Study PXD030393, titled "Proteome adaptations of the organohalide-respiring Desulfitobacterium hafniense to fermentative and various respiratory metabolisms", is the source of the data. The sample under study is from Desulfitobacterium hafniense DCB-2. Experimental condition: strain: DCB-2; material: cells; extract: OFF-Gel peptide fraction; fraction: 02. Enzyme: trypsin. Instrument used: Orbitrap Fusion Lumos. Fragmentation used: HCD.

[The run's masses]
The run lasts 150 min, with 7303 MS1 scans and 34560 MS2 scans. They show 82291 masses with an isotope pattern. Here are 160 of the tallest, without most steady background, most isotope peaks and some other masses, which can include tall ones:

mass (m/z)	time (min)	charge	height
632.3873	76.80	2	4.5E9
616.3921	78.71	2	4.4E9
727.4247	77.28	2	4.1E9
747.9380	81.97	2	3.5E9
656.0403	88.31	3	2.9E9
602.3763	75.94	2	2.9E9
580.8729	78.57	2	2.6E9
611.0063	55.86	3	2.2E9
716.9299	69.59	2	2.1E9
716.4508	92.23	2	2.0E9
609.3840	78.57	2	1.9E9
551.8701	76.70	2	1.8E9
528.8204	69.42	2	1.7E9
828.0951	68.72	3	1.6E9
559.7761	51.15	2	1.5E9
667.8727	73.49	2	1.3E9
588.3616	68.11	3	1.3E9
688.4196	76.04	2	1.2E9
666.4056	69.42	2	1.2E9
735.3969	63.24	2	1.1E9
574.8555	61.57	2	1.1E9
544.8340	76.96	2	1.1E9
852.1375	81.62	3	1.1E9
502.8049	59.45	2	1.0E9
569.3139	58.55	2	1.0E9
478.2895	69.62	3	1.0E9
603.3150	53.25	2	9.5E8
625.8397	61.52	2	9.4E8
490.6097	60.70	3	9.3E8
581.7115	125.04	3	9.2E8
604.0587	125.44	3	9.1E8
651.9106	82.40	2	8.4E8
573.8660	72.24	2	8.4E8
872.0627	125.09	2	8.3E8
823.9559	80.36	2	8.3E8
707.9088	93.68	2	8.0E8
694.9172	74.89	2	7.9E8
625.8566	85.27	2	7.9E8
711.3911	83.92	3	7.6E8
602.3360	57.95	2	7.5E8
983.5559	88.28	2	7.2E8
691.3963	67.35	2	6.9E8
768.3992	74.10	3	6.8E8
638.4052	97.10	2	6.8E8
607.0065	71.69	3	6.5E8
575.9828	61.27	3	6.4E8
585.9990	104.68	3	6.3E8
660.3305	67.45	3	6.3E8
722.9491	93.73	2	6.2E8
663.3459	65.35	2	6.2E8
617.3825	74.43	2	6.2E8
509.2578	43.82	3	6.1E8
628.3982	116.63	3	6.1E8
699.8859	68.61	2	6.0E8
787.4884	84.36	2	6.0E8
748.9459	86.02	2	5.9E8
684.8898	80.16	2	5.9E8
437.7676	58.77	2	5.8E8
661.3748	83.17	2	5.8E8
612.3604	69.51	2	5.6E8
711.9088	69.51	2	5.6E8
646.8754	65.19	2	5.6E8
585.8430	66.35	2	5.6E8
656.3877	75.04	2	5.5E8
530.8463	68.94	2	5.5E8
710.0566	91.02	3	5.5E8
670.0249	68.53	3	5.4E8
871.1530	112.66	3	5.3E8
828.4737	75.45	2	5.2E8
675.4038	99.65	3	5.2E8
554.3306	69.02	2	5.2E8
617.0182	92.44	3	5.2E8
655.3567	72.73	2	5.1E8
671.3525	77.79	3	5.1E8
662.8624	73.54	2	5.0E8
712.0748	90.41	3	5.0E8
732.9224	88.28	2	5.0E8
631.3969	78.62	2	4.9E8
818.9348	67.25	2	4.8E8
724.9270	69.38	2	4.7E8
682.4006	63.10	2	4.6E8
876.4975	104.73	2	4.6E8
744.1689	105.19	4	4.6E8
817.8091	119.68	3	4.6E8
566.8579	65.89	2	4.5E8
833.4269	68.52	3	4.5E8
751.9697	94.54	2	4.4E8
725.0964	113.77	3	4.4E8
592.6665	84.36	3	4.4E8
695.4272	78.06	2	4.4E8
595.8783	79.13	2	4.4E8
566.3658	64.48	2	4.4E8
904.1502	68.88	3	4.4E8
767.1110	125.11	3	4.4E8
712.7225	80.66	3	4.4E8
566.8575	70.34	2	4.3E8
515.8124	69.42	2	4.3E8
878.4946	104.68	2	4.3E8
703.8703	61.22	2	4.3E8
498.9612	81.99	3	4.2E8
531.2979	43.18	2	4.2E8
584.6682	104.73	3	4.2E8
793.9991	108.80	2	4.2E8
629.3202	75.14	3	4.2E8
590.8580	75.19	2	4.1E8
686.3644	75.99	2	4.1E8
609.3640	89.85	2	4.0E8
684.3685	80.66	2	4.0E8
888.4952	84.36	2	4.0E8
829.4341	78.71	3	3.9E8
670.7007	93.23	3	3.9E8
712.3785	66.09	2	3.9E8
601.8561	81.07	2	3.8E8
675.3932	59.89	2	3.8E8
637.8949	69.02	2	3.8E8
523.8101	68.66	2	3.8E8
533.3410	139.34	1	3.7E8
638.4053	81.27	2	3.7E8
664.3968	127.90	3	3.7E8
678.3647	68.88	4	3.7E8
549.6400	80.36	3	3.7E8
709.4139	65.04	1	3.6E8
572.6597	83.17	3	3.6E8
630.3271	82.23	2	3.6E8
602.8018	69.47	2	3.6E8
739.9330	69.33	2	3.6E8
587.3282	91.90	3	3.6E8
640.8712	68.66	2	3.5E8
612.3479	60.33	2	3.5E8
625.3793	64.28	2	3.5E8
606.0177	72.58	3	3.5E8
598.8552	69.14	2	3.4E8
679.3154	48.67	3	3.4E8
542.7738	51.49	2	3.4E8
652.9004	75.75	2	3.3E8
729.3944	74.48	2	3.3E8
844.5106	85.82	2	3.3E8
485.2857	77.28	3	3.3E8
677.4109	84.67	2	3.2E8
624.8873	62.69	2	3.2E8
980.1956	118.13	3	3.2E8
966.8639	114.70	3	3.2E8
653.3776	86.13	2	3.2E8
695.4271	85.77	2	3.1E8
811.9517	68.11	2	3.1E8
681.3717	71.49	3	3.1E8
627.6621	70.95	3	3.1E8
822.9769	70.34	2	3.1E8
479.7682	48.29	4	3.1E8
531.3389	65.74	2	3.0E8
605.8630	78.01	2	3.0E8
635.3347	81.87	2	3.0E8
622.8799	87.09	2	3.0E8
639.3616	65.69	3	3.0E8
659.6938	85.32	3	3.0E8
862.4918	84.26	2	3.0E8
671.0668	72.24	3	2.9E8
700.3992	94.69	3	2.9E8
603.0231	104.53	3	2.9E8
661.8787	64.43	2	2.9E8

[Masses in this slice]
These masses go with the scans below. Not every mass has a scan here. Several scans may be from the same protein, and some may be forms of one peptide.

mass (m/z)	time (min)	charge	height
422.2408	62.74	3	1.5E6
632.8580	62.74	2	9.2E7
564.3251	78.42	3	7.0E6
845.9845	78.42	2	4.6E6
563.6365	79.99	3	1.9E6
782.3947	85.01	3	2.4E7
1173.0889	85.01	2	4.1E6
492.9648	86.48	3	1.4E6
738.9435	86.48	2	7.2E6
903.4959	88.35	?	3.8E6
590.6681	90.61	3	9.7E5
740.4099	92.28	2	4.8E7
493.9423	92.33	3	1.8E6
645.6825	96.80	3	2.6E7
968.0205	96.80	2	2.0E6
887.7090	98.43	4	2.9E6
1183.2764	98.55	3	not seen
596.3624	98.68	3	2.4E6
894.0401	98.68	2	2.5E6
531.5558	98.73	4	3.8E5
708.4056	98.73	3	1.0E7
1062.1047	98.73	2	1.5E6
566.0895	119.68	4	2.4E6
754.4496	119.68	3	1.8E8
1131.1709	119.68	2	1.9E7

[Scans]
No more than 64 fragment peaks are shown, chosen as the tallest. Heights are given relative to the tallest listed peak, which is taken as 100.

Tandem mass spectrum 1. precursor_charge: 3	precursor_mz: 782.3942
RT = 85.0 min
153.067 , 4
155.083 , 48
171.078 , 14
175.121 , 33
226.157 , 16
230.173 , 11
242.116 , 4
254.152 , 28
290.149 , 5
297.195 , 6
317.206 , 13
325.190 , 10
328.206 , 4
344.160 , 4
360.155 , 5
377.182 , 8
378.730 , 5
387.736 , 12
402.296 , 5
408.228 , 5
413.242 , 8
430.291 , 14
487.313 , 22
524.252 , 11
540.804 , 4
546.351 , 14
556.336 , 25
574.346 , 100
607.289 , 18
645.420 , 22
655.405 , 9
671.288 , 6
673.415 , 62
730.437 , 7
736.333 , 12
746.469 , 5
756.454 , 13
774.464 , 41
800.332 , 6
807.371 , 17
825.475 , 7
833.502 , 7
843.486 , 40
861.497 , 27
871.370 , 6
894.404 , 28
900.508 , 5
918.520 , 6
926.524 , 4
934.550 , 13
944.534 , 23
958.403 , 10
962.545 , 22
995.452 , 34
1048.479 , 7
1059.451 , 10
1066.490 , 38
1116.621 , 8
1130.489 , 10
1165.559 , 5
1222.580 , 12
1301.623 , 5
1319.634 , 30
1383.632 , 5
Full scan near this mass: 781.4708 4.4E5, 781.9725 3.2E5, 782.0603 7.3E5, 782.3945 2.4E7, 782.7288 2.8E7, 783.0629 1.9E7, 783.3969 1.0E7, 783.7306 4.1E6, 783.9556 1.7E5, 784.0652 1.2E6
Interpreted peaks: 175.121 y1, 290.149 y2, 377.182 y3, 524.252 y4, 671.288 y5, 800.332 y6, 871.370 y7, 958.403 y8, 1059.451 y9, 1130.489 y10, 1383.632 y13, 317.206 b1, 430.291 b2, 487.313 b3, 574.346 b4, 673.415 b5, 774.464 b6, 861.497 b7, 962.545 b8, 1116.621 b10, 360.155 y3-NH3, 607.289 y5-CH4SO, 736.333 y6-CH4SO, 807.371 y7-CH4SO, 894.404 y8-CH4SO, 995.452 y9-CH4SO, 1066.490 y10-CH4SO, 1165.559 y11-CH4SO, 1222.580 y12-CH4SO, 1319.634 y13-CH4SO, 556.336 b4-H2O, 655.405 b5-H2O, 756.454 b6-H2O, 843.486 b7-H2O, 944.534 b8-H2O, 402.296 a2, 546.351 a4, 645.420 a5, 746.469 a6, 833.502 a7, 934.550 a8, 155.083 internal-PG, 254.152 internal-PGV, 325.190 internal-PGVA, 230.173 intact tag
Likeliest peptide: (tmt)-SLGSVTSTPGVATSAEM(ox)FSDR (confidence 99%)
Source protein: Extracellular ligand-binding receptor (Dhaf_4926, B8G0I4)

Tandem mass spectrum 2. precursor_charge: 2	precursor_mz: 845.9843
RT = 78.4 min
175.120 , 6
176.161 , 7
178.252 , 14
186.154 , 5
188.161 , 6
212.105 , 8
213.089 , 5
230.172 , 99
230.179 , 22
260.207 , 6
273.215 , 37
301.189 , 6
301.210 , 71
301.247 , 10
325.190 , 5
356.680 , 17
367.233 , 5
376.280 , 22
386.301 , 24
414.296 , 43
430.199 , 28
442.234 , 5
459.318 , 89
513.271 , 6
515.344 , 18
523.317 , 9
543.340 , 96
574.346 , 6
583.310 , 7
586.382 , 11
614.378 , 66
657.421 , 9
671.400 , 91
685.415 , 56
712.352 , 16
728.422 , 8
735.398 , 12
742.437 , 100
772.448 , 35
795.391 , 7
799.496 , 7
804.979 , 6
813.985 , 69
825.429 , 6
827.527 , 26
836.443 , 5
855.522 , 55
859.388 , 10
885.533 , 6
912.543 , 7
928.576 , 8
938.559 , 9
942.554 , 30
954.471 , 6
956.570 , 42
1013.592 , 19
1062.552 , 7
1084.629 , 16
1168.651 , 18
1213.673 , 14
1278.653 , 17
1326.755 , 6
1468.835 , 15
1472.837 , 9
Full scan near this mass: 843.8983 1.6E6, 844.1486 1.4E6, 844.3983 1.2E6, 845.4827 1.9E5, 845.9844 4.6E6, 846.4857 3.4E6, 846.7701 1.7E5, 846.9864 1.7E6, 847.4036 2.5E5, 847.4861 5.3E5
Interpreted peaks: 376.280 y1, 523.317 y2, 735.398 y4, 836.443 y5, 301.210 b1, 414.296 b2, 543.340 b3, 614.378 b4, 685.415 b5, 742.437 b6, 855.522 b7, 956.570 b8, 1168.651 b10, 459.318 y2-CH4SO, 574.346 y3-CH4SO, 671.400 y4-CH4SO, 772.448 y5-CH4SO, 885.533 y6-CH4SO, 942.554 y7-CH4SO, 1013.592 y8-CH4SO, 1084.629 y9-CH4SO, 1213.673 y10-CH4SO, 1326.755 y11-CH4SO, 938.559 b8-H2O, 273.215 a1, 386.301 a2, 515.344 a3, 586.382 a4, 657.421 a5, 827.527 a7, 928.576 a8, 813.985 parent-CH4SO++, 213.089 internal-PD, 230.172 intact tag
Likeliest peptide: (tmt)-AIEAAGITPDM(ox)K(tmt) (confidence 99%)
Source protein: Extracellular ligand-binding receptor (Dhaf_4926, B8G0I4)

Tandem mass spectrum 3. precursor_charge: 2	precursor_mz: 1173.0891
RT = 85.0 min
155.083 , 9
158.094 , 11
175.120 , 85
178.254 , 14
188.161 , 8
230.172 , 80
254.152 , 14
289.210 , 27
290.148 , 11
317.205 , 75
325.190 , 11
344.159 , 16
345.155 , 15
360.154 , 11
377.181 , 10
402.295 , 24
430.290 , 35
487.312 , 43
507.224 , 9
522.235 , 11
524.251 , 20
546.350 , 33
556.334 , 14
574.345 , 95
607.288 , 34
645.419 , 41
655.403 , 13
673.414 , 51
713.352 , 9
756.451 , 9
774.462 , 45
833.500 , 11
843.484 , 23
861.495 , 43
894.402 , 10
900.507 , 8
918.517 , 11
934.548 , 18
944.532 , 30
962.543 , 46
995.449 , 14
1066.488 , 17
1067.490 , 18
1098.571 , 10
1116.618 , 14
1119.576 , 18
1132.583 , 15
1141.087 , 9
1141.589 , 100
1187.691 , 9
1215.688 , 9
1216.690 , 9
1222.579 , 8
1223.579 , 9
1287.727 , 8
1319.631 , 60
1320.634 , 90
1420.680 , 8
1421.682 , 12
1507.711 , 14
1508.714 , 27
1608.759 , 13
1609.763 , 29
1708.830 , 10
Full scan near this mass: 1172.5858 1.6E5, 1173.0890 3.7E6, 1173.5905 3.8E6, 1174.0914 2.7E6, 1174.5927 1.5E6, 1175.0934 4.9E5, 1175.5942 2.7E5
The same neutral mass as scan 1, in a different charge state and at about the same time. The peaks in common include scan 1's b6, b7, b8, b10, y1, y2, y3 and y4.
Interpreted peaks: 175.120 y1, 290.148 y2, 377.181 y3, 524.251 y4, 317.205 b1, 430.290 b2, 487.312 b3, 574.345 b4, 673.414 b5, 774.462 b6, 861.495 b7, 962.543 b8, 1116.618 b10, 1215.688 b11, 158.094 y1-NH3, 360.154 y3-NH3, 507.224 y4-NH3, 607.288 y5-CH4SO, 894.402 y8-CH4SO, 995.449 y9-CH4SO, 1066.488 y10-CH4SO, 1222.579 y12-CH4SO, 1319.631 y13-CH4SO, 1420.680 y14-CH4SO, 1507.711 y15-CH4SO, 1608.759 y16-CH4SO, 556.334 b4-H2O, 655.403 b5-H2O, 756.451 b6-H2O, 843.484 b7-H2O, 944.532 b8-H2O, 289.210 a1, 402.295 a2, 546.350 a4, 645.419 a5, 833.500 a7, 934.548 a8, 1187.691 a11, 1141.087 parent-CH4SO++, 155.083 internal-PG, 254.152 internal-PGV, 325.190 internal-PGVA, 230.172 intact tag, 1067.490 y10-CH4SO isotope, 1216.690 b11 isotope, 1223.579 y12-CH4SO isotope, 1320.634 y13-CH4SO isotope, 1421.682 y14-CH4SO isotope
Likeliest peptide: (tmt)-SLGSVTSTPGVATSAEM(ox)FSDR (confidence 98%)
Source protein: Extracellular ligand-binding receptor (Dhaf_4926, B8G0I4)

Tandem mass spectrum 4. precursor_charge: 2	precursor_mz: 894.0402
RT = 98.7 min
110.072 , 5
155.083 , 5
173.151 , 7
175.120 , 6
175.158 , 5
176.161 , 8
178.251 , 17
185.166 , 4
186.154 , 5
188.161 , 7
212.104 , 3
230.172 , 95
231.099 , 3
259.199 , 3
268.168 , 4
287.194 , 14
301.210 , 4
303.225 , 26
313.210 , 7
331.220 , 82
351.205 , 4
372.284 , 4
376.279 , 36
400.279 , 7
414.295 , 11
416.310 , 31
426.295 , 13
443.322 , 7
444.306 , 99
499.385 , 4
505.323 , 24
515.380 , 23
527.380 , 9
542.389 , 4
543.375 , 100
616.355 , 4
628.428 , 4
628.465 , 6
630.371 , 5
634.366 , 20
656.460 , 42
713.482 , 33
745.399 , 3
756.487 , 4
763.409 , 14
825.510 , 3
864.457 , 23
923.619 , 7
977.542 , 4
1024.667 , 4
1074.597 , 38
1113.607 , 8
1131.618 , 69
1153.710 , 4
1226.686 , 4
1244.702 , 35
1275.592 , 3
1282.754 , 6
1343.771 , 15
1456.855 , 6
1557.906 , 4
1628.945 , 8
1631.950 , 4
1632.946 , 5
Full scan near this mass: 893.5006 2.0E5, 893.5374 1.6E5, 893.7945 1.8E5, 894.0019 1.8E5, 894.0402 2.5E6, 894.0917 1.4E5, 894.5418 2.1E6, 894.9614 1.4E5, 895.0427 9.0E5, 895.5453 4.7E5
Interpreted peaks: 376.279 y1, 505.323 y2, 634.366 y3, 763.409 y4, 864.457 y5, 977.542 y6, 1074.597 y7, 1131.618 y8, 1244.702 y9, 1343.771 y10, 1456.855 y11, 331.220 b1, 444.306 b2, 543.375 b3, 656.460 b4, 713.482 b5, 923.619 b7, 1024.667 b8, 1153.710 b9, 1282.754 b10, 616.355 y3-H2O, 745.399 y4-H2O, 1113.607 y8-H2O, 1226.686 y9-H2O, 426.295 b2-H2O, 303.225 a1, 416.310 a2, 515.380 a3, 628.465 a4, 155.083 internal-GP, 231.099 internal-TE, 268.168 internal-LGP, 230.172 intact tag
Likeliest peptide: (tmt)-TIVLGPLTEEEK(tmt) (confidence 99%)
Source protein: Peptidase M24 (Dhaf_4587, B8FWU0)

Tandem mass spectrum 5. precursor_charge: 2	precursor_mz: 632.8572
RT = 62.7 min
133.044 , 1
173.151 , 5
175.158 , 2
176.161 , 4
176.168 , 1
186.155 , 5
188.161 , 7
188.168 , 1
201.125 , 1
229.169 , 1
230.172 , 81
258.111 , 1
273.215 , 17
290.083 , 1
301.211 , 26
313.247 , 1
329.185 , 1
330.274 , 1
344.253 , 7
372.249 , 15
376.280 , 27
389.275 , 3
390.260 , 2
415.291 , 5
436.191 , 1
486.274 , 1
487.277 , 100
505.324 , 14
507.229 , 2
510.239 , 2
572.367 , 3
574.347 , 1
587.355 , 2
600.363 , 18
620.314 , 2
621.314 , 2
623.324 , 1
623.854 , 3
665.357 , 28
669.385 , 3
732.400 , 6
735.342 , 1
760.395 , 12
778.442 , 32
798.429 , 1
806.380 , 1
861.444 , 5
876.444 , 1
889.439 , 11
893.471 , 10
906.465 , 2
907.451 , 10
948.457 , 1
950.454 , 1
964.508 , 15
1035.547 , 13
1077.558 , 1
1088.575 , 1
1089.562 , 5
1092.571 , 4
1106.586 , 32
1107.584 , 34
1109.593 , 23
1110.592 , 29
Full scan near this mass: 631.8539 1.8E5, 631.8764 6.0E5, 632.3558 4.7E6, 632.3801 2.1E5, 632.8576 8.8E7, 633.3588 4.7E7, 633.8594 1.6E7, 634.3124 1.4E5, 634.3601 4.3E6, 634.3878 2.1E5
Interpreted peaks: 376.280 y1, 505.324 y2, 665.357 y3, 778.442 y4, 893.471 y5, 964.508 y6, 301.211 b1, 372.249 b2, 487.277 b3, 600.363 b4, 760.395 b5, 889.439 b6, 876.444 y5-NH3, 273.215 a1, 344.253 a2, 572.367 a4, 732.400 a5, 861.444 a6, 623.854 parent-H2O++, 290.083 internal-C(cam)E, 133.044 immonium C(cam), 230.172 intact tag
Likeliest peptide: (tmt)-AADIC(cam)EK(tmt) (confidence 99%)
Source protein: Extracellular ligand-binding receptor (Dhaf_4926, B8G0I4)

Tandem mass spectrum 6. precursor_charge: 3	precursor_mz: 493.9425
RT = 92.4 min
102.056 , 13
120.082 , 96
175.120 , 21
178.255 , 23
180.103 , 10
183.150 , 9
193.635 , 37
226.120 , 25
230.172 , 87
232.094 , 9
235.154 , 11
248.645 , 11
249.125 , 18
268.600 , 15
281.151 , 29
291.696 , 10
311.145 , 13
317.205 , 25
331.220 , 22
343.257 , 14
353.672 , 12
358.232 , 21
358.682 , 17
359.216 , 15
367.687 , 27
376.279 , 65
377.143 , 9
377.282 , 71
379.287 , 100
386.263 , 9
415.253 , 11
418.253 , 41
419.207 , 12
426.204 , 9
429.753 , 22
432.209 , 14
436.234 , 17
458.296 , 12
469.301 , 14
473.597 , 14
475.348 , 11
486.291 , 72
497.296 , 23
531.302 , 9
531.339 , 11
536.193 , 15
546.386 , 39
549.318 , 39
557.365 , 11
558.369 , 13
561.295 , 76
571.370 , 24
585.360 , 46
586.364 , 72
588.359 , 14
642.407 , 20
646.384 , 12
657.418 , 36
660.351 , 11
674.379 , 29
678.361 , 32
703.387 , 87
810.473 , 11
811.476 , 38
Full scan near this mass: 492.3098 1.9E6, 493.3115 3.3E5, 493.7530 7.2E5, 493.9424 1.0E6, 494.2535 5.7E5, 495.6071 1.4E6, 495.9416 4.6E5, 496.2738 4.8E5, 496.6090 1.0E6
Interpreted peaks: 175.120 y1, 436.234 y3, 549.318 y4, 678.361 y5, 331.220 b1, 418.253 b2, 531.339 b3, 588.359 b4, 703.387 b5, 419.207 y3-NH3, 660.351 y5-H2O, 102.056 immonium E, 120.082 immonium F, 230.172 intact tag
Likeliest peptide: (tmt)-TSIGDVELNFR (confidence 99%)
Source protein: CheC domain protein (Dhaf_2263, B8FST3)

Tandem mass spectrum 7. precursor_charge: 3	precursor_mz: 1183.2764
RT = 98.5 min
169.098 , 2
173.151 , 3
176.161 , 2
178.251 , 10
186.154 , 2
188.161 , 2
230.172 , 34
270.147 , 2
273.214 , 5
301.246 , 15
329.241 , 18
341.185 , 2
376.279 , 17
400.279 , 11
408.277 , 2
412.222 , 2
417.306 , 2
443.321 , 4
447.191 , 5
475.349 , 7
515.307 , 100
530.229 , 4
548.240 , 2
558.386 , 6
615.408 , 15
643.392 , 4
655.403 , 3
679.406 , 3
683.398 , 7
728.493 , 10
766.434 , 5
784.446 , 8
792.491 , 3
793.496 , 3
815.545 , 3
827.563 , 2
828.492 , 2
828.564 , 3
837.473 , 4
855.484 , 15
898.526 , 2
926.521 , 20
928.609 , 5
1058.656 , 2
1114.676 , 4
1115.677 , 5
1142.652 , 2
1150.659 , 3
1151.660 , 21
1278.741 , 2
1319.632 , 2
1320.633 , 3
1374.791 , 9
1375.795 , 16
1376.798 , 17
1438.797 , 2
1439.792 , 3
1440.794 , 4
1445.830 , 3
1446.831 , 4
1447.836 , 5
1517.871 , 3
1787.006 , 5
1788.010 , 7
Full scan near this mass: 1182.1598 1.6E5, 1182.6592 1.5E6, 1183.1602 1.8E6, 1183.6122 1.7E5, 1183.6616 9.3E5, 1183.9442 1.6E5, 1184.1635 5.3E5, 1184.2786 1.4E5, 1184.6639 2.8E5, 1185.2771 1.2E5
Interpreted peaks: 530.229 y9++, 815.545 b3, 408.277 b3++, 1058.656 b5, 643.392 b7++, 1319.632 y13-CH4SO, 230.172 intact tag, 1320.633 y13-CH4SO isotope
Likeliest peptide: (tmt)-LK(tmt)DWGVQM(ox)SLGSVTSTPGVATSAEM(ox)FSDR (confidence 60%); alternatively none of these (confidence 40%)
Source protein: Extracellular ligand-binding receptor (Dhaf_4926, B8G0I4), if the peptide is right

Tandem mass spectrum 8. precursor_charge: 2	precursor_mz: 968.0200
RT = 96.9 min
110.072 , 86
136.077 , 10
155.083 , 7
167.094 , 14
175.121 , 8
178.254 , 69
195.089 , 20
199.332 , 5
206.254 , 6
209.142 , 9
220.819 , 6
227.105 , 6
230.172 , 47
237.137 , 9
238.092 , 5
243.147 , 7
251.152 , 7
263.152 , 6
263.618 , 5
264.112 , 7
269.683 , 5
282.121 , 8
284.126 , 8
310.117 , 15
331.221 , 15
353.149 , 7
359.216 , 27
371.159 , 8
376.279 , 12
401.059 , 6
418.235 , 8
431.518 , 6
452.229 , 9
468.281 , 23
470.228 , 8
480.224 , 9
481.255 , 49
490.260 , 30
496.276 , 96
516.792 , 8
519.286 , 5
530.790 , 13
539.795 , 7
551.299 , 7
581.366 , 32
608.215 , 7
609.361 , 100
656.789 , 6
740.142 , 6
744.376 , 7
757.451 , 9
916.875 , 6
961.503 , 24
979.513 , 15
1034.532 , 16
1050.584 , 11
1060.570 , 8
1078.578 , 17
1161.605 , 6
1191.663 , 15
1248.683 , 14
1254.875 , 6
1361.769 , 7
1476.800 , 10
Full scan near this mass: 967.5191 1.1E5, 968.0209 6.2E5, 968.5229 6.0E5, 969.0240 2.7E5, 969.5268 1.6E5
Interpreted peaks: 744.376 y7, 359.216 b1, 496.276 b2, 609.361 b3, 979.513 b7, 1078.578 b8, 539.795 b8++, 1191.663 b9, 1248.683 b10, 1361.769 b11, 1476.800 b12, 961.503 b7-H2O, 1060.570 b8-H2O, 530.790 b8-H2O++, 331.221 a1, 468.281 a2, 581.366 a3, 1050.584 a8, 167.094 internal-GH-CO, 195.089 internal-GH, 209.142 internal-HV-CO, 227.105 internal-PE, 237.137 internal-HV, 251.152 internal-HL, 284.126 internal-PEG, 310.117 internal-DGH, 371.159 internal-PEGS, 470.228 internal-PEGSV, 110.072 immonium H, 230.172 intact tag
Likeliest peptide: (tmt)-EHLPEGSVLGLDGHVF (confidence 99%)
Source protein: Peptidase M24 (Dhaf_4587, B8FWU0)

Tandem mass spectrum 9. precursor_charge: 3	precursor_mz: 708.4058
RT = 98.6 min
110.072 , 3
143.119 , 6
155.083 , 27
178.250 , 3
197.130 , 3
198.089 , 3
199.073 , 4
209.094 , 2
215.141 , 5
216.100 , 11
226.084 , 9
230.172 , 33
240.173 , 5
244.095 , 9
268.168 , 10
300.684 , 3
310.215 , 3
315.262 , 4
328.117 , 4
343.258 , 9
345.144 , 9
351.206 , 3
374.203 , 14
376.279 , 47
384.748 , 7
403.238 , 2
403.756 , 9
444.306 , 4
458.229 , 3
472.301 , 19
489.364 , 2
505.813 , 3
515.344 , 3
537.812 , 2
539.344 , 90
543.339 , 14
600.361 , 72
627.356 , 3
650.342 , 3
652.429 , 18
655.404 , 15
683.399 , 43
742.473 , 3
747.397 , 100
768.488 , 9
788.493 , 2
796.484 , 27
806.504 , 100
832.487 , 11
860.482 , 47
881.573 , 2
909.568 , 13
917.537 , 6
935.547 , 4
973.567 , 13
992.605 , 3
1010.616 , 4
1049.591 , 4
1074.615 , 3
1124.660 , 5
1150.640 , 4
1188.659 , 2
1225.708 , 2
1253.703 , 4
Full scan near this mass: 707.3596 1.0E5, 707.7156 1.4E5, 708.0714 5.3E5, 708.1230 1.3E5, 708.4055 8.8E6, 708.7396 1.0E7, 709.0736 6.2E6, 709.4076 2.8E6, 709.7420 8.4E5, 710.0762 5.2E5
Interpreted peaks: 376.279 y1, 539.344 y2, 652.429 y3, 806.504 y5, 403.756 y5++, 935.547 y6, 1049.591 y7, 1150.640 y8, 343.258 b1, 472.301 b2, 543.339 b3, 600.361 b4, 747.397 b5, 860.482 b6, 973.567 b7, 1074.615 b8, 1188.659 b9, 917.537 y6-H2O, 683.399 b5-CH4SO, 796.484 b6-CH4SO, 909.568 b7-CH4SO, 1010.616 b8-CH4SO, 1124.660 b9-CH4SO, 1253.703 b10-CH4SO, 315.262 a1, 444.306 a2, 515.344 a3, 832.487 a6, 155.083 internal-PG, 197.130 internal-LT-H2O, 198.089 internal-TN-H2O, 215.141 internal-LT, 216.100 internal-TN, 226.084 internal-NE-H2O, 244.095 internal-NE, 268.168 internal-PGI, 345.144 internal-TNE, 458.229 internal-LTNE, 230.172 intact tag
Likeliest peptide: (tmt)-LEAGM(ox)ILTNEPGIYK(tmt) (confidence 99%)
Source protein: Peptidase M24 (Dhaf_4587, B8FWU0)

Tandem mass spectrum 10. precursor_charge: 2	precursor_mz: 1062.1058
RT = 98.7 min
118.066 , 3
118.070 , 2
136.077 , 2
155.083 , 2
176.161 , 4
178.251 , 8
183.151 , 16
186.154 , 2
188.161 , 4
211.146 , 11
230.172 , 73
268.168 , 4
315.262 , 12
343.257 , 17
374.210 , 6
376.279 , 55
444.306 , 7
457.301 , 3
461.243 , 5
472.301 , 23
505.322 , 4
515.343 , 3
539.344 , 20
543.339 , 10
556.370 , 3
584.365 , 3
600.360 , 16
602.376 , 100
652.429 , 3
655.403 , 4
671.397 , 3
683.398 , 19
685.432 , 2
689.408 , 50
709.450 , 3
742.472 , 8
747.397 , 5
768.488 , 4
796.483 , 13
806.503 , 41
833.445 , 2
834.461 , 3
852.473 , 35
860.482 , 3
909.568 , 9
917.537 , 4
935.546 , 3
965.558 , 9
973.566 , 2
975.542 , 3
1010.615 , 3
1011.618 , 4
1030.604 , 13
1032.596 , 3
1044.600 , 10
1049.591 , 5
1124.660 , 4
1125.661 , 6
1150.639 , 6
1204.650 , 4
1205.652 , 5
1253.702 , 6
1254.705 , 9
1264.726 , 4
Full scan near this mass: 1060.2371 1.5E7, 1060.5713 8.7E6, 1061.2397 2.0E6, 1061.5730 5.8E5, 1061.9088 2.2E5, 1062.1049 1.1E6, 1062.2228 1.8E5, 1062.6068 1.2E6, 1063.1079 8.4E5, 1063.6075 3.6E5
Same neutral mass as scan 9, at another charge and at about the same time. Recurring here: that scan's b7, y1, y2, y3, y5, y6, y7 and y8.
Interpreted peaks: 376.279 y1, 539.344 y2, 652.429 y3, 709.450 y4, 806.503 y5, 935.546 y6, 1049.591 y7, 1150.639 y8, 343.257 b1, 472.301 b2, 543.339 b3, 600.360 b4, 747.397 b5, 860.482 b6, 973.566 b7, 917.537 y6-H2O, 683.398 b5-CH4SO, 796.483 b6-CH4SO, 909.568 b7-CH4SO, 1010.615 b8-CH4SO, 1124.660 b9-CH4SO, 1253.702 b10-CH4SO, 315.262 a1, 444.306 a2, 515.343 a3, 268.168 internal-PGI, 136.077 immonium Y, 230.172 intact tag, 1125.661 b9-CH4SO isotope, 1254.705 b10-CH4SO isotope
Likeliest peptide: (tmt)-LEAGM(ox)ILTNEPGIYK(tmt) (confidence 99%)
Source protein: Peptidase M24 (Dhaf_4587, B8FWU0)

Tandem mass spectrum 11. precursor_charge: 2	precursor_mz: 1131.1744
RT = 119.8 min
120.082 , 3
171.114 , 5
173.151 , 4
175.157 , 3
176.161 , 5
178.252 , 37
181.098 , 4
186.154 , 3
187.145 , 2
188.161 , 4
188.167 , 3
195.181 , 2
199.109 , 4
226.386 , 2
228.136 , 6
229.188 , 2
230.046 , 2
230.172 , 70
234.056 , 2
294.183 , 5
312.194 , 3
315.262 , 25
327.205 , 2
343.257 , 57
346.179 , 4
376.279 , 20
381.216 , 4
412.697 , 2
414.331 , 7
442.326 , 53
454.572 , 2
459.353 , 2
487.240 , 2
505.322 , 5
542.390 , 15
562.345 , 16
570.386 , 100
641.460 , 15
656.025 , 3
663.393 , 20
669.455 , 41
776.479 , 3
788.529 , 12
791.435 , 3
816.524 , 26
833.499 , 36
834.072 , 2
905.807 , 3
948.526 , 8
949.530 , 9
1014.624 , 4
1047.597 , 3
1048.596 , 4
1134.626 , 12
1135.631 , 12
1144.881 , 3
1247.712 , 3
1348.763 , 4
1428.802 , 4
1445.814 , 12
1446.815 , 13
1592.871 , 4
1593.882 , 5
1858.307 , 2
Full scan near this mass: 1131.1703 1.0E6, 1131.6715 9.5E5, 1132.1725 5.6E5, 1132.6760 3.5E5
Interpreted peaks: 376.279 y1, 505.322 y2, 562.345 y3, 663.393 y4, 776.479 y5, 833.499 y6, 948.526 y7, 1047.597 y8, 1134.626 y9, 1247.712 y10, 1348.763 y11, 1445.814 y12, 343.257 b1, 442.326 b2, 570.386 b3, 669.455 b4, 816.524 b5, 1014.624 b7, 1428.802 y12-NH3, 315.262 a1, 414.331 a2, 542.390 a3, 641.460 a4, 788.529 a5, 171.114 internal-GL, 181.098 internal-PT-H2O, 199.109 internal-PT, 228.136 internal-VQ, 294.183 internal-PTI-H2O, 312.194 internal-PTI, 327.205 internal-VQV, 346.179 internal-FPT, 120.082 immonium F, 230.172 intact tag, 949.530 y7 isotope, 1048.596 y8 isotope, 1135.631 y9 isotope, 1446.815 y12 isotope
Likeliest peptide: (tmt)-LVQVFPTISVDGLTGEK(tmt) (confidence 99%)
Source protein: Extracellular ligand-binding receptor (Dhaf_4926, B8G0I4)

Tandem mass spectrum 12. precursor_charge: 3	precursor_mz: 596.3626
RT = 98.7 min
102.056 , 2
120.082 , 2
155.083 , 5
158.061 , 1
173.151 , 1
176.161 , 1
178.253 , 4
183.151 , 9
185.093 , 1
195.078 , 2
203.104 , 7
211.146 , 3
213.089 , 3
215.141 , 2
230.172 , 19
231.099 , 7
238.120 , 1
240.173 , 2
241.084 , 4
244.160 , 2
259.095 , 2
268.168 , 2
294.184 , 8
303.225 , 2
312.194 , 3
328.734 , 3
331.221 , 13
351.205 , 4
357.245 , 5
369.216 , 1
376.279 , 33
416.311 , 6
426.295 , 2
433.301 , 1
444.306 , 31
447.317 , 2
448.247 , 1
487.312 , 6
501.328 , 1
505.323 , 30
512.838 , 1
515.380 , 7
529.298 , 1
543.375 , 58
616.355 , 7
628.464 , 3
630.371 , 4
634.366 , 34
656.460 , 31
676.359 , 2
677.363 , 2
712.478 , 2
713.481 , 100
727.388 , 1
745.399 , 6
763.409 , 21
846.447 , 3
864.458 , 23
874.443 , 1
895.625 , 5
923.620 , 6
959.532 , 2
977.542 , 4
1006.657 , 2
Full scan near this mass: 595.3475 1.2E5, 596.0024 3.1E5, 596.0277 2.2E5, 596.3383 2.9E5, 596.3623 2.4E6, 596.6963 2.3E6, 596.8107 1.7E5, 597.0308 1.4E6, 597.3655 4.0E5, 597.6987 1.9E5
The same neutral mass as scan 4, at another charge and at about the same time. The peaks in common include scan 4's b5, b7, y1, y2, y3, y4, y5 and y6.
Interpreted peaks: 376.279 y1, 505.323 y2, 634.366 y3, 763.409 y4, 864.458 y5, 977.542 y6, 331.221 b1, 444.306 b2, 543.375 b3, 656.460 b4, 713.481 b5, 923.620 b7, 487.312 y2-H2O, 244.160 y2-H2O++, 616.355 y3-H2O, 745.399 y4-H2O, 846.447 y5-H2O, 959.532 y6-H2O, 426.295 b2-H2O, 1006.657 b8-H2O, 303.225 a1, 416.311 a2, 515.380 a3, 628.464 a4, 895.625 a7, 155.083 internal-GP, 183.151 internal-PL-CO, 203.104 internal-TE-CO, 211.146 internal-PL, 213.089 internal-TE-H2O, 215.141 internal-LT, 231.099 internal-TE, 241.084 internal-EE-H2O, 259.095 internal-EE, 268.168 internal-LGP, 294.184 internal-PLT-H2O, 312.194 internal-PLT, 369.216 internal-GPLT, 102.056 immonium E, 230.172 intact tag
Likeliest peptide: (tmt)-TIVLGPLTEEEK(tmt) (confidence 99%)
Source protein: Peptidase M24 (Dhaf_4587, B8FWU0)

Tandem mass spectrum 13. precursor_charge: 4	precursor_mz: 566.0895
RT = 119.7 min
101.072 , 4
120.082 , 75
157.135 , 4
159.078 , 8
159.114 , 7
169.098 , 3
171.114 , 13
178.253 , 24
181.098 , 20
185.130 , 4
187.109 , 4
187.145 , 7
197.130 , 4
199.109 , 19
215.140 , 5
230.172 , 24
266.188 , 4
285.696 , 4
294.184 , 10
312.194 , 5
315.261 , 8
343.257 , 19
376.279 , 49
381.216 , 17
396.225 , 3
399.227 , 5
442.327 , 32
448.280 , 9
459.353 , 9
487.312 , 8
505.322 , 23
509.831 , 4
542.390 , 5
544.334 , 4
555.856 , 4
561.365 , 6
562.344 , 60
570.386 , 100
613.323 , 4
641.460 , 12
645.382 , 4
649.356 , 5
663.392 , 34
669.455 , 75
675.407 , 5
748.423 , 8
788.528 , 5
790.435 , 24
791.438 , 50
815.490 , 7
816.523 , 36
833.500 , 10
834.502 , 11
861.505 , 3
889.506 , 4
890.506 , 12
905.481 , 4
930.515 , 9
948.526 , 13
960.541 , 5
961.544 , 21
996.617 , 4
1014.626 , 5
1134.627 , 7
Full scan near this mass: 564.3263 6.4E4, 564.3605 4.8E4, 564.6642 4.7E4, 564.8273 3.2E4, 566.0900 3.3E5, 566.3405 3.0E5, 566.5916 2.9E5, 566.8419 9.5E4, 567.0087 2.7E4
The same neutral mass as scan 11, at another charge and at about the same time. Recurring here: scan 11's b7, y1, y2, y3, y4, y6, y7 and y9.
Interpreted peaks: 376.279 y1, 505.322 y2, 562.344 y3, 663.392 y4, 833.500 y6, 948.526 y7, 1134.627 y9, 343.257 b1, 442.327 b2, 570.386 b3, 669.455 b4, 816.523 b5, 1014.626 b7, 487.312 y2-H2O, 544.334 y3-H2O, 645.382 y4-H2O, 815.490 y6-H2O, 930.515 y7-H2O, 996.617 b7-H2O, 315.261 a1, 542.390 a3, 641.460 a4, 788.528 a5, 159.078 internal-TG, 159.114 internal-SV-CO, 169.098 internal-SV-H2O, 171.114 internal-GL, 181.098 internal-PT-H2O, 187.109 internal-SV, 187.145 internal-TI-CO, 197.130 internal-TI-H2O, 199.109 internal-PT, 215.140 internal-TI, 294.184 internal-PTI-H2O, 312.194 internal-PTI, 399.227 internal-PTIS, 613.323 internal-PTISVD, 101.072 immonium Q, 120.082 immonium F, 230.172 intact tag
Likeliest peptide: (tmt)-LVQVFPTISVDGLTGEK(tmt) (confidence 99%)
Source protein: Extracellular ligand-binding receptor (Dhaf_4926, B8G0I4)

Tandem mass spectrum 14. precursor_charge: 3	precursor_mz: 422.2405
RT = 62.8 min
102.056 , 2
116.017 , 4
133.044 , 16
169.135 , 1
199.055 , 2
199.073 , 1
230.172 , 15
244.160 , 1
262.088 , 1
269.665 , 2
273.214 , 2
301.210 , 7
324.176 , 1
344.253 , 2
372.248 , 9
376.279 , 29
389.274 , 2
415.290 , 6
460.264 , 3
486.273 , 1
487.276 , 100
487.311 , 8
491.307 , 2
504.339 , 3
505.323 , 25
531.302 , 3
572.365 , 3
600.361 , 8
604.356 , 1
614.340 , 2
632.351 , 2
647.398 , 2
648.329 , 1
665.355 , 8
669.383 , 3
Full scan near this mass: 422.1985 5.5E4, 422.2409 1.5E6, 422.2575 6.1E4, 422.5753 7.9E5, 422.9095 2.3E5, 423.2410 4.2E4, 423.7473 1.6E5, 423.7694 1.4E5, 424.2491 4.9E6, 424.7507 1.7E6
The same neutral mass as scan 5, in a different charge state and at about the same time. Recurring here: scan 5's b1, b2, b3, b4, y1, y2 and y3.
Interpreted peaks: 376.279 y1, 505.323 y2, 665.355 y3, 301.210 b1, 372.248 b2, 487.276 b3, 600.361 b4, 487.311 y2-H2O, 244.160 y2-H2O++, 648.329 y3-NH3, 324.176 y3-H2O++, 273.214 a1, 344.253 a2, 572.365 a4, 102.056 immonium E, 133.044 immonium C(cam), 230.172 intact tag
Likeliest peptide: (tmt)-AADIC(cam)EK(tmt) (confidence 99%)
Source protein: Extracellular ligand-binding receptor (Dhaf_4926, B8G0I4)

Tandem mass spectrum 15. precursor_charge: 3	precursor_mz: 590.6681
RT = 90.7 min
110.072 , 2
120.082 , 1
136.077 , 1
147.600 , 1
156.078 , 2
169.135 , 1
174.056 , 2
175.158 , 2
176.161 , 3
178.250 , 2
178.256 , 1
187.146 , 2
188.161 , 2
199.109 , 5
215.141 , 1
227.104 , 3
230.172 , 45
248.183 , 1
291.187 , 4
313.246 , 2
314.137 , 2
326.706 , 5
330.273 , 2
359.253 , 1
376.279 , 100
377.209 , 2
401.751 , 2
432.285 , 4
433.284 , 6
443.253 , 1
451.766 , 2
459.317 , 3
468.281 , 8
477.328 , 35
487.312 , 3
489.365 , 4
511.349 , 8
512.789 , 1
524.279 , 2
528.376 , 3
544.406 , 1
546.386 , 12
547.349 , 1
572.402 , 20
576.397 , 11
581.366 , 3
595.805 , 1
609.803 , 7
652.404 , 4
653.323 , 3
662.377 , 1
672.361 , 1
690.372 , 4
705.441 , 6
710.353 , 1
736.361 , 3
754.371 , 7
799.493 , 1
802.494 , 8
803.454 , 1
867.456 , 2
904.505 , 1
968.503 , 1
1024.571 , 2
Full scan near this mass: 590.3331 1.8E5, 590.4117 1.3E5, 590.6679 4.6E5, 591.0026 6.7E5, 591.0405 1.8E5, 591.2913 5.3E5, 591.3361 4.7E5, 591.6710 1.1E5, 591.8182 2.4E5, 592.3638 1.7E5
Interpreted peaks: 376.279 y1, 489.365 y2, 576.397 y3, 705.441 y4, 802.494 y5, 401.751 y5++, 377.209 b1, 524.279 b2, 653.323 b3, 754.371 b4, 867.456 b5, 968.503 b6, 359.253 y1-NH3, 690.372 b4-CH4SO, 736.361 b4-H2O, 803.454 b5-CH4SO, 904.505 b6-CH4SO, 314.137 internal-PES, 120.082 immonium F, 230.172 intact tag
Likeliest peptide: (tmt)-M(ox)FETITPESIK(tmt) (confidence 99%)
Source protein: Baseplate J family protein (Dhaf_4812, B8FZ55)

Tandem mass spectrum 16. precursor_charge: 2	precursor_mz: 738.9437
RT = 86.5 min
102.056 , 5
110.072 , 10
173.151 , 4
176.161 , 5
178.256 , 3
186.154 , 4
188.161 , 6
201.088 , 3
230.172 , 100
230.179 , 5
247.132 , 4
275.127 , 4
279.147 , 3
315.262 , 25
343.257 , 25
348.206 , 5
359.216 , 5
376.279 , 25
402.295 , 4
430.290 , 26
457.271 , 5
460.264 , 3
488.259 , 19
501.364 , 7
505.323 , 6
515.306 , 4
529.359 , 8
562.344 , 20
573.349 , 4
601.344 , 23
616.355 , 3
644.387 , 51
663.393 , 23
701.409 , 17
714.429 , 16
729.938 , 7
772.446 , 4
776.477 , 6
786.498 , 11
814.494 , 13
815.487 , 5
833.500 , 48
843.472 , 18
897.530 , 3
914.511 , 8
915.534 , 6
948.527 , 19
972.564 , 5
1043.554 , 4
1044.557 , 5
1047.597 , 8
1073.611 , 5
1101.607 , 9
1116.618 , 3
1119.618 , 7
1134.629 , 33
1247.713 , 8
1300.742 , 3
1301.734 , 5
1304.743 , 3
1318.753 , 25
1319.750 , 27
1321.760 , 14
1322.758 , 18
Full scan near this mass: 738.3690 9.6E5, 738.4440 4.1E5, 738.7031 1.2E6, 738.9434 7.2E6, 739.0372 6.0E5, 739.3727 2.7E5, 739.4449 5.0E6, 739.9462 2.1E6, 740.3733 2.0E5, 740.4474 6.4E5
Against scan 13, this peptide measures about 784.46 Da lighter. The peaks in common include that scan's b1, y1, y2, y3, y4, y6, y7 and y9.
Interpreted peaks: 376.279 y1, 505.323 y2, 562.344 y3, 663.393 y4, 776.477 y5, 833.500 y6, 948.527 y7, 1047.597 y8, 1134.629 y9, 343.257 b1, 430.290 b2, 529.359 b3, 644.387 b4, 701.409 b5, 814.494 b6, 915.534 b7, 972.564 b8, 1101.607 b9, 815.487 y6-H2O, 1116.618 y9-H2O, 897.530 b7-H2O, 315.262 a1, 402.295 a2, 501.364 a3, 786.498 a6, 1073.611 a9, 729.938 parent-H2O++, 102.056 immonium E, 230.172 intact tag
Likeliest peptide: (tmt)-ISVDGLTGEK(tmt) (confidence 99%)
Source protein: Extracellular ligand-binding receptor (Dhaf_4926, B8G0I4)

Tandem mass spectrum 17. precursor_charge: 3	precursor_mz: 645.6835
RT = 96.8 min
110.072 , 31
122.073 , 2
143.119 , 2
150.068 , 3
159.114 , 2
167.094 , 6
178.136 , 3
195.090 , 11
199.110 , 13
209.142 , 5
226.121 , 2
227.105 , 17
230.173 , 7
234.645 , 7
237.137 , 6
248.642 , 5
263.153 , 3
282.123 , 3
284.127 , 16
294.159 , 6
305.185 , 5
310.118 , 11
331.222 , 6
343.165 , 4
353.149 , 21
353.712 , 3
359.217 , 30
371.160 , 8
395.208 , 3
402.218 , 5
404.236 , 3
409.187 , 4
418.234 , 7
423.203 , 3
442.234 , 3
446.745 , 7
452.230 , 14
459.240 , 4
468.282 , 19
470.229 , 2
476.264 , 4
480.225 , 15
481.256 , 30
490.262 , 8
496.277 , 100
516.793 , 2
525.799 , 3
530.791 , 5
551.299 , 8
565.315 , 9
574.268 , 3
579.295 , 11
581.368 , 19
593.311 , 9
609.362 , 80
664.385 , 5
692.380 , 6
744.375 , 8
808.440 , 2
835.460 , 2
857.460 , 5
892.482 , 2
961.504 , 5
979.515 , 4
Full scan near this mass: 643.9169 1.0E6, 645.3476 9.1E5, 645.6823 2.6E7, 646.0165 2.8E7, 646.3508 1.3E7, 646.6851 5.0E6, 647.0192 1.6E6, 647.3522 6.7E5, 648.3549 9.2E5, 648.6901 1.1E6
Same neutral mass as scan 8, in a different charge state and at about the same time. The peaks in common include that scan's b1, b2, b3, b7 and y7.
Interpreted peaks: 402.218 y3, 459.240 y4, 574.268 y5, 744.375 y7, 857.460 y8, 359.217 b1, 496.277 b2, 248.642 b2++, 609.362 b3, 305.185 b3++, 353.712 b4++, 835.460 b5, 418.234 b5++, 892.482 b6, 446.745 b6++, 979.515 b7, 490.262 b7++, 961.504 b7-H2O, 481.256 b7-H2O++, 530.791 b8-H2O++, 331.222 a1, 468.282 a2, 581.368 a3, 167.094 internal-GH-CO, 195.090 internal-GH, 199.110 internal-PE-CO, 209.142 internal-HV-CO, 227.105 internal-PE, 237.137 internal-HV, 284.127 internal-PEG, 294.159 internal-GHV, 310.118 internal-DGH, 343.165 internal-GLDG, 371.160 internal-PEGS, 409.187 internal-DGHV, 423.203 internal-LDGH, 470.229 internal-PEGSV, 110.072 immonium H, 230.173 intact tag
Likeliest peptide: (tmt)-EHLPEGSVLGLDGHVF (confidence 99%)
Source protein: Peptidase M24 (Dhaf_4587, B8FWU0)

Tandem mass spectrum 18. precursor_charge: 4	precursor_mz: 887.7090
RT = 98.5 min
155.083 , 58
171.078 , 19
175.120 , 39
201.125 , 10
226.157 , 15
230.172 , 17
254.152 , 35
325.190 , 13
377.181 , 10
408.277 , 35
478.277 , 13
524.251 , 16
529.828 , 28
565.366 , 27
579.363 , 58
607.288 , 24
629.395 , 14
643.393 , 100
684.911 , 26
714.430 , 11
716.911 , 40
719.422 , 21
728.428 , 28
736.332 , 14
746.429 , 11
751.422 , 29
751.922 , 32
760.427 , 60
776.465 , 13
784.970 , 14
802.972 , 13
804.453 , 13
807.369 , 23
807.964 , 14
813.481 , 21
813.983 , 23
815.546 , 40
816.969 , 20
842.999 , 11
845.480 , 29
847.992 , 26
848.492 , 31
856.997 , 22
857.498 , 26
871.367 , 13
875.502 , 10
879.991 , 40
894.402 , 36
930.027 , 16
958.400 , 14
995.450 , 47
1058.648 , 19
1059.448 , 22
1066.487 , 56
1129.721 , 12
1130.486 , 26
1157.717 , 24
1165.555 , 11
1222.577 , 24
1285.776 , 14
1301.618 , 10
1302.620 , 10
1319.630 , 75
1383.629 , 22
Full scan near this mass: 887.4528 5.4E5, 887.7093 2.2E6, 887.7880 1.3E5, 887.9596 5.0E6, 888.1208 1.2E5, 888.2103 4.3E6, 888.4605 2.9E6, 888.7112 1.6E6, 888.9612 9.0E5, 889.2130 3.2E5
Compared with scan 3, this peptide measures about 1202.64 Da heavier. Shared peaks include scan 3's y1, y3 and y4.
Interpreted peaks: 175.120 y1, 377.181 y3, 524.251 y4, 871.367 y7, 958.400 y8, 1059.448 y9, 1130.486 y10, 1383.629 y13, 815.546 b3, 408.277 b3++, 1058.648 b5, 529.828 b5++, 1157.717 b6, 579.363 b6++, 1285.776 b7, 643.393 b7++, 716.911 b8++, 760.427 b9++, 816.969 b10++, 845.480 b11++, 607.288 y5-CH4SO, 736.332 y6-CH4SO, 807.369 y7-CH4SO, 894.402 y8-CH4SO, 995.450 y9-CH4SO, 1066.487 y10-CH4SO, 1165.555 y11-CH4SO, 1222.577 y12-CH4SO, 1319.630 y13-CH4SO, 751.422 b9-H2O++, 807.964 b10-H2O++, 879.991 b12-H2O++, 930.027 b13-NH3++, 1129.721 a6, 155.083 internal-PG, 201.125 internal-SL, 254.152 internal-PGV, 325.190 internal-PGVA, 230.172 intact tag, 751.922 b9-H2O++ isotope
Likeliest peptide: (tmt)-LK(tmt)DWGVQM(ox)SLGSVTSTPGVATSAEM(ox)FSDR (confidence 99%)
Source protein: Extracellular ligand-binding receptor (Dhaf_4926, B8G0I4)

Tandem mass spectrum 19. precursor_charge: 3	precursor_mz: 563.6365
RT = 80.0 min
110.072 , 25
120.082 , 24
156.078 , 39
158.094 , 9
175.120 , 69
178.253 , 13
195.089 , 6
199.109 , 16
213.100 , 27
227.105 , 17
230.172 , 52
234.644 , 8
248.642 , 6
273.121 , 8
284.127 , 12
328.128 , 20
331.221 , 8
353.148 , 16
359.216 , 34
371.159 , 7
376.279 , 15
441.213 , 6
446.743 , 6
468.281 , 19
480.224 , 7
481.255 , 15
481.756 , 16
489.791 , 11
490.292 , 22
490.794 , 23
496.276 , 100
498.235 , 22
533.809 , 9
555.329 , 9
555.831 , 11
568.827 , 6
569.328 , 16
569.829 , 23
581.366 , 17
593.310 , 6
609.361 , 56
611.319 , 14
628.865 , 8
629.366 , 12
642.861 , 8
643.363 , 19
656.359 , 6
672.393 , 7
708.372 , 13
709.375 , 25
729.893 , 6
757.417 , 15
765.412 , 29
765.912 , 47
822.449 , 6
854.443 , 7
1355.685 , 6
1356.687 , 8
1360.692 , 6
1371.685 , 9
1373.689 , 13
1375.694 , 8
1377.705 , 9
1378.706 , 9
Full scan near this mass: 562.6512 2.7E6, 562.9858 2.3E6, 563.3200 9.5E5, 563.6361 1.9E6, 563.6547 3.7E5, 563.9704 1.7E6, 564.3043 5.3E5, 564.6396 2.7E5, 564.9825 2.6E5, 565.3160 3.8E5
Against scan 8, the neutral mass is about 246.14 Da lighter. The peaks in common include scan 8's b1, b2 and b3. Shifted by that mass: that scan's y7 to 498.235 (y5 here).
Interpreted peaks: 156.078 y1, 213.100 y2, 328.128 y3, 441.213 y4, 498.235 y5, 611.319 y6, 854.443 y9, 359.216 b1, 496.276 b2, 248.642 b2++, 609.361 b3, 446.743 b6++, 195.089 y2-H2O, 480.224 y5-H2O, 593.310 y6-H2O, 481.255 b7-H2O++, 729.893 b12-H2O++, 331.221 a1, 468.281 a2, 581.366 a3, 284.127 internal-PEG, 371.159 internal-PEGS, 110.072 immonium H, 230.172 intact tag, 481.756 b7-H2O++ isotope
Likeliest peptide: (tmt)-EHLPEGSVLGLDGH (confidence 99%)
Source protein: Peptidase M24 (Dhaf_4587, B8FWU0)

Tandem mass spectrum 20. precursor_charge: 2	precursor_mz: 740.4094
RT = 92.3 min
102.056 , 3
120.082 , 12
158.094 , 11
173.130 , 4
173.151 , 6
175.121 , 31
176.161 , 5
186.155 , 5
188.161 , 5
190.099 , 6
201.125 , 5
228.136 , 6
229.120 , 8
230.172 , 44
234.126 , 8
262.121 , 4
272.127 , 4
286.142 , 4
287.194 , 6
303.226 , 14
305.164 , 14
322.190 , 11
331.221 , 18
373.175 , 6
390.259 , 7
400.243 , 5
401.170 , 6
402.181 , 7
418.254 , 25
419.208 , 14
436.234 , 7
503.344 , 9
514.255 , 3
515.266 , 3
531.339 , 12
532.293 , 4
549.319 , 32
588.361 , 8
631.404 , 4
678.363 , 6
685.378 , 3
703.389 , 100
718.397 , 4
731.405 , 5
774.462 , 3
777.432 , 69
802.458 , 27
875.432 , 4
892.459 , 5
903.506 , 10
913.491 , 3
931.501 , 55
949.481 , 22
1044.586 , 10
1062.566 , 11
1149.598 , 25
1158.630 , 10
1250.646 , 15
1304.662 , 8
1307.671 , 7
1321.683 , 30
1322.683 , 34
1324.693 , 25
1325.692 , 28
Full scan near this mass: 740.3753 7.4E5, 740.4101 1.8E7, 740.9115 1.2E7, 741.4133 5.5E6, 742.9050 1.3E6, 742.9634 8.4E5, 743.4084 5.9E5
The same neutral mass as scan 6, in a different charge state and at about the same time. The peaks in common include scan 6's b2, b3, b4, b5, y1, y3, y4 and y5.
Interpreted peaks: 175.121 y1, 322.190 y2, 436.234 y3, 549.319 y4, 678.363 y5, 777.432 y6, 892.459 y7, 949.481 y8, 1062.566 y9, 1149.598 y10, 331.221 b1, 418.254 b2, 531.339 b3, 588.361 b4, 703.389 b5, 802.458 b6, 931.501 b7, 1044.586 b8, 1158.630 b9, 158.094 y1-NH3, 305.164 y2-NH3, 419.208 y3-NH3, 532.293 y4-NH3, 875.432 y7-NH3, 400.243 b2-H2O, 685.378 b5-H2O, 913.491 b7-H2O, 303.226 a1, 390.259 a2, 503.344 a3, 774.462 a6, 903.506 a7, 731.405 parent-H2O++, 173.130 internal-SI-CO, 201.125 internal-SI, 228.136 internal-LN, 229.120 internal-VE, 234.126 internal-NF-CO, 262.121 internal-NF, 272.127 internal-GDV, 286.142 internal-IGD, 373.175 internal-SIGD, 401.170 internal-GDVE, 102.056 immonium E, 120.082 immonium F, 230.172 intact tag
Likeliest peptide: (tmt)-TSIGDVELNFR (confidence 99%)
Source protein: CheC domain protein (Dhaf_2263, B8FST3)

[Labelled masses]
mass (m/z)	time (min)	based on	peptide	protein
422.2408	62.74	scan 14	(tmt)-AADIC(cam)EK(tmt)	Extracellular ligand-binding receptor (B8G0I4)
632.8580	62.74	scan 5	(tmt)-AADIC(cam)EK(tmt)	Extracellular ligand-binding receptor (B8G0I4)
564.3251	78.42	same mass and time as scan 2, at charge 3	(tmt)-AIEAAGITPDM(ox)K(tmt)	Extracellular ligand-binding receptor (B8G0I4)
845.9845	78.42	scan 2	(tmt)-AIEAAGITPDM(ox)K(tmt)	Extracellular ligand-binding receptor (B8G0I4)
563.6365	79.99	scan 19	(tmt)-EHLPEGSVLGLDGH	Peptidase M24 (B8FWU0)
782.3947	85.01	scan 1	(tmt)-SLGSVTSTPGVATSAEM(ox)FSDR	Extracellular ligand-binding receptor (B8G0I4)
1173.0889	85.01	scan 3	(tmt)-SLGSVTSTPGVATSAEM(ox)FSDR	Extracellular ligand-binding receptor (B8G0I4)
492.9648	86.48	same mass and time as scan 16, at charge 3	(tmt)-ISVDGLTGEK(tmt)	Extracellular ligand-binding receptor (B8G0I4)
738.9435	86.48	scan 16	(tmt)-ISVDGLTGEK(tmt)	Extracellular ligand-binding receptor (B8G0I4)
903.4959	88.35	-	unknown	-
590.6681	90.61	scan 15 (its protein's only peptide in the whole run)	(tmt)-M(ox)FETITPESIK(tmt)	Baseplate J family protein (B8FZ55) (rests on one peptide)
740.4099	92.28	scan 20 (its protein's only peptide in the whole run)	(tmt)-TSIGDVELNFR	CheC domain protein (B8FST3) (rests on one peptide)
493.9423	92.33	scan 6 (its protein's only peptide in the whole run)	(tmt)-TSIGDVELNFR	CheC domain protein (B8FST3) (rests on one peptide)
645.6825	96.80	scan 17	(tmt)-EHLPEGSVLGLDGHVF	Peptidase M24 (B8FWU0)
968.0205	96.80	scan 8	(tmt)-EHLPEGSVLGLDGHVF	Peptidase M24 (B8FWU0)
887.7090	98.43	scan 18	(tmt)-LK(tmt)DWGVQM(ox)SLGSVTSTPGVATSAEM(ox)FSDR	Extracellular ligand-binding receptor (B8G0I4)
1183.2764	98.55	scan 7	(tmt)-LK(tmt)DWGVQM(ox)SLGSVTSTPGVATSAEM(ox)FSDR (uncertain)	Extracellular ligand-binding receptor (B8G0I4), if the peptide is right
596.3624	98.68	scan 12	(tmt)-TIVLGPLTEEEK(tmt)	Peptidase M24 (B8FWU0)
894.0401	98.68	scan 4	(tmt)-TIVLGPLTEEEK(tmt)	Peptidase M24 (B8FWU0)
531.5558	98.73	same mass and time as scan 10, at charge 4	(tmt)-LEAGM(ox)ILTNEPGIYK(tmt)	Peptidase M24 (B8FWU0)
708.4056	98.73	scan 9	(tmt)-LEAGM(ox)ILTNEPGIYK(tmt)	Peptidase M24 (B8FWU0)
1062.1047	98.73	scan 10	(tmt)-LEAGM(ox)ILTNEPGIYK(tmt)	Peptidase M24 (B8FWU0)
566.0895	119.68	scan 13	(tmt)-LVQVFPTISVDGLTGEK(tmt)	Extracellular ligand-binding receptor (B8G0I4)
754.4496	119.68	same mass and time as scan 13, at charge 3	(tmt)-LVQVFPTISVDGLTGEK(tmt)	Extracellular ligand-binding receptor (B8G0I4)
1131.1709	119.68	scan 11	(tmt)-LVQVFPTISVDGLTGEK(tmt)	Extracellular ligand-binding receptor (B8G0I4)

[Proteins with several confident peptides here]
- Scans 1, 2, 3, 5, 11, 13, 14, 16 and 18: 6 peptides of Extracellular ligand-binding receptor (Dhaf_4926, B8G0I4). These scans cover residues 106-134 and 334-369 of its 396 residues. Scan 7 may belong here too.
- Scans 4, 8, 9, 10, 12, 17 and 19: 4 peptides of Peptidase M24 (Dhaf_4587, B8FWU0). These scans cover residues 102-117, 410-421 and 493-507 of its 590 residues.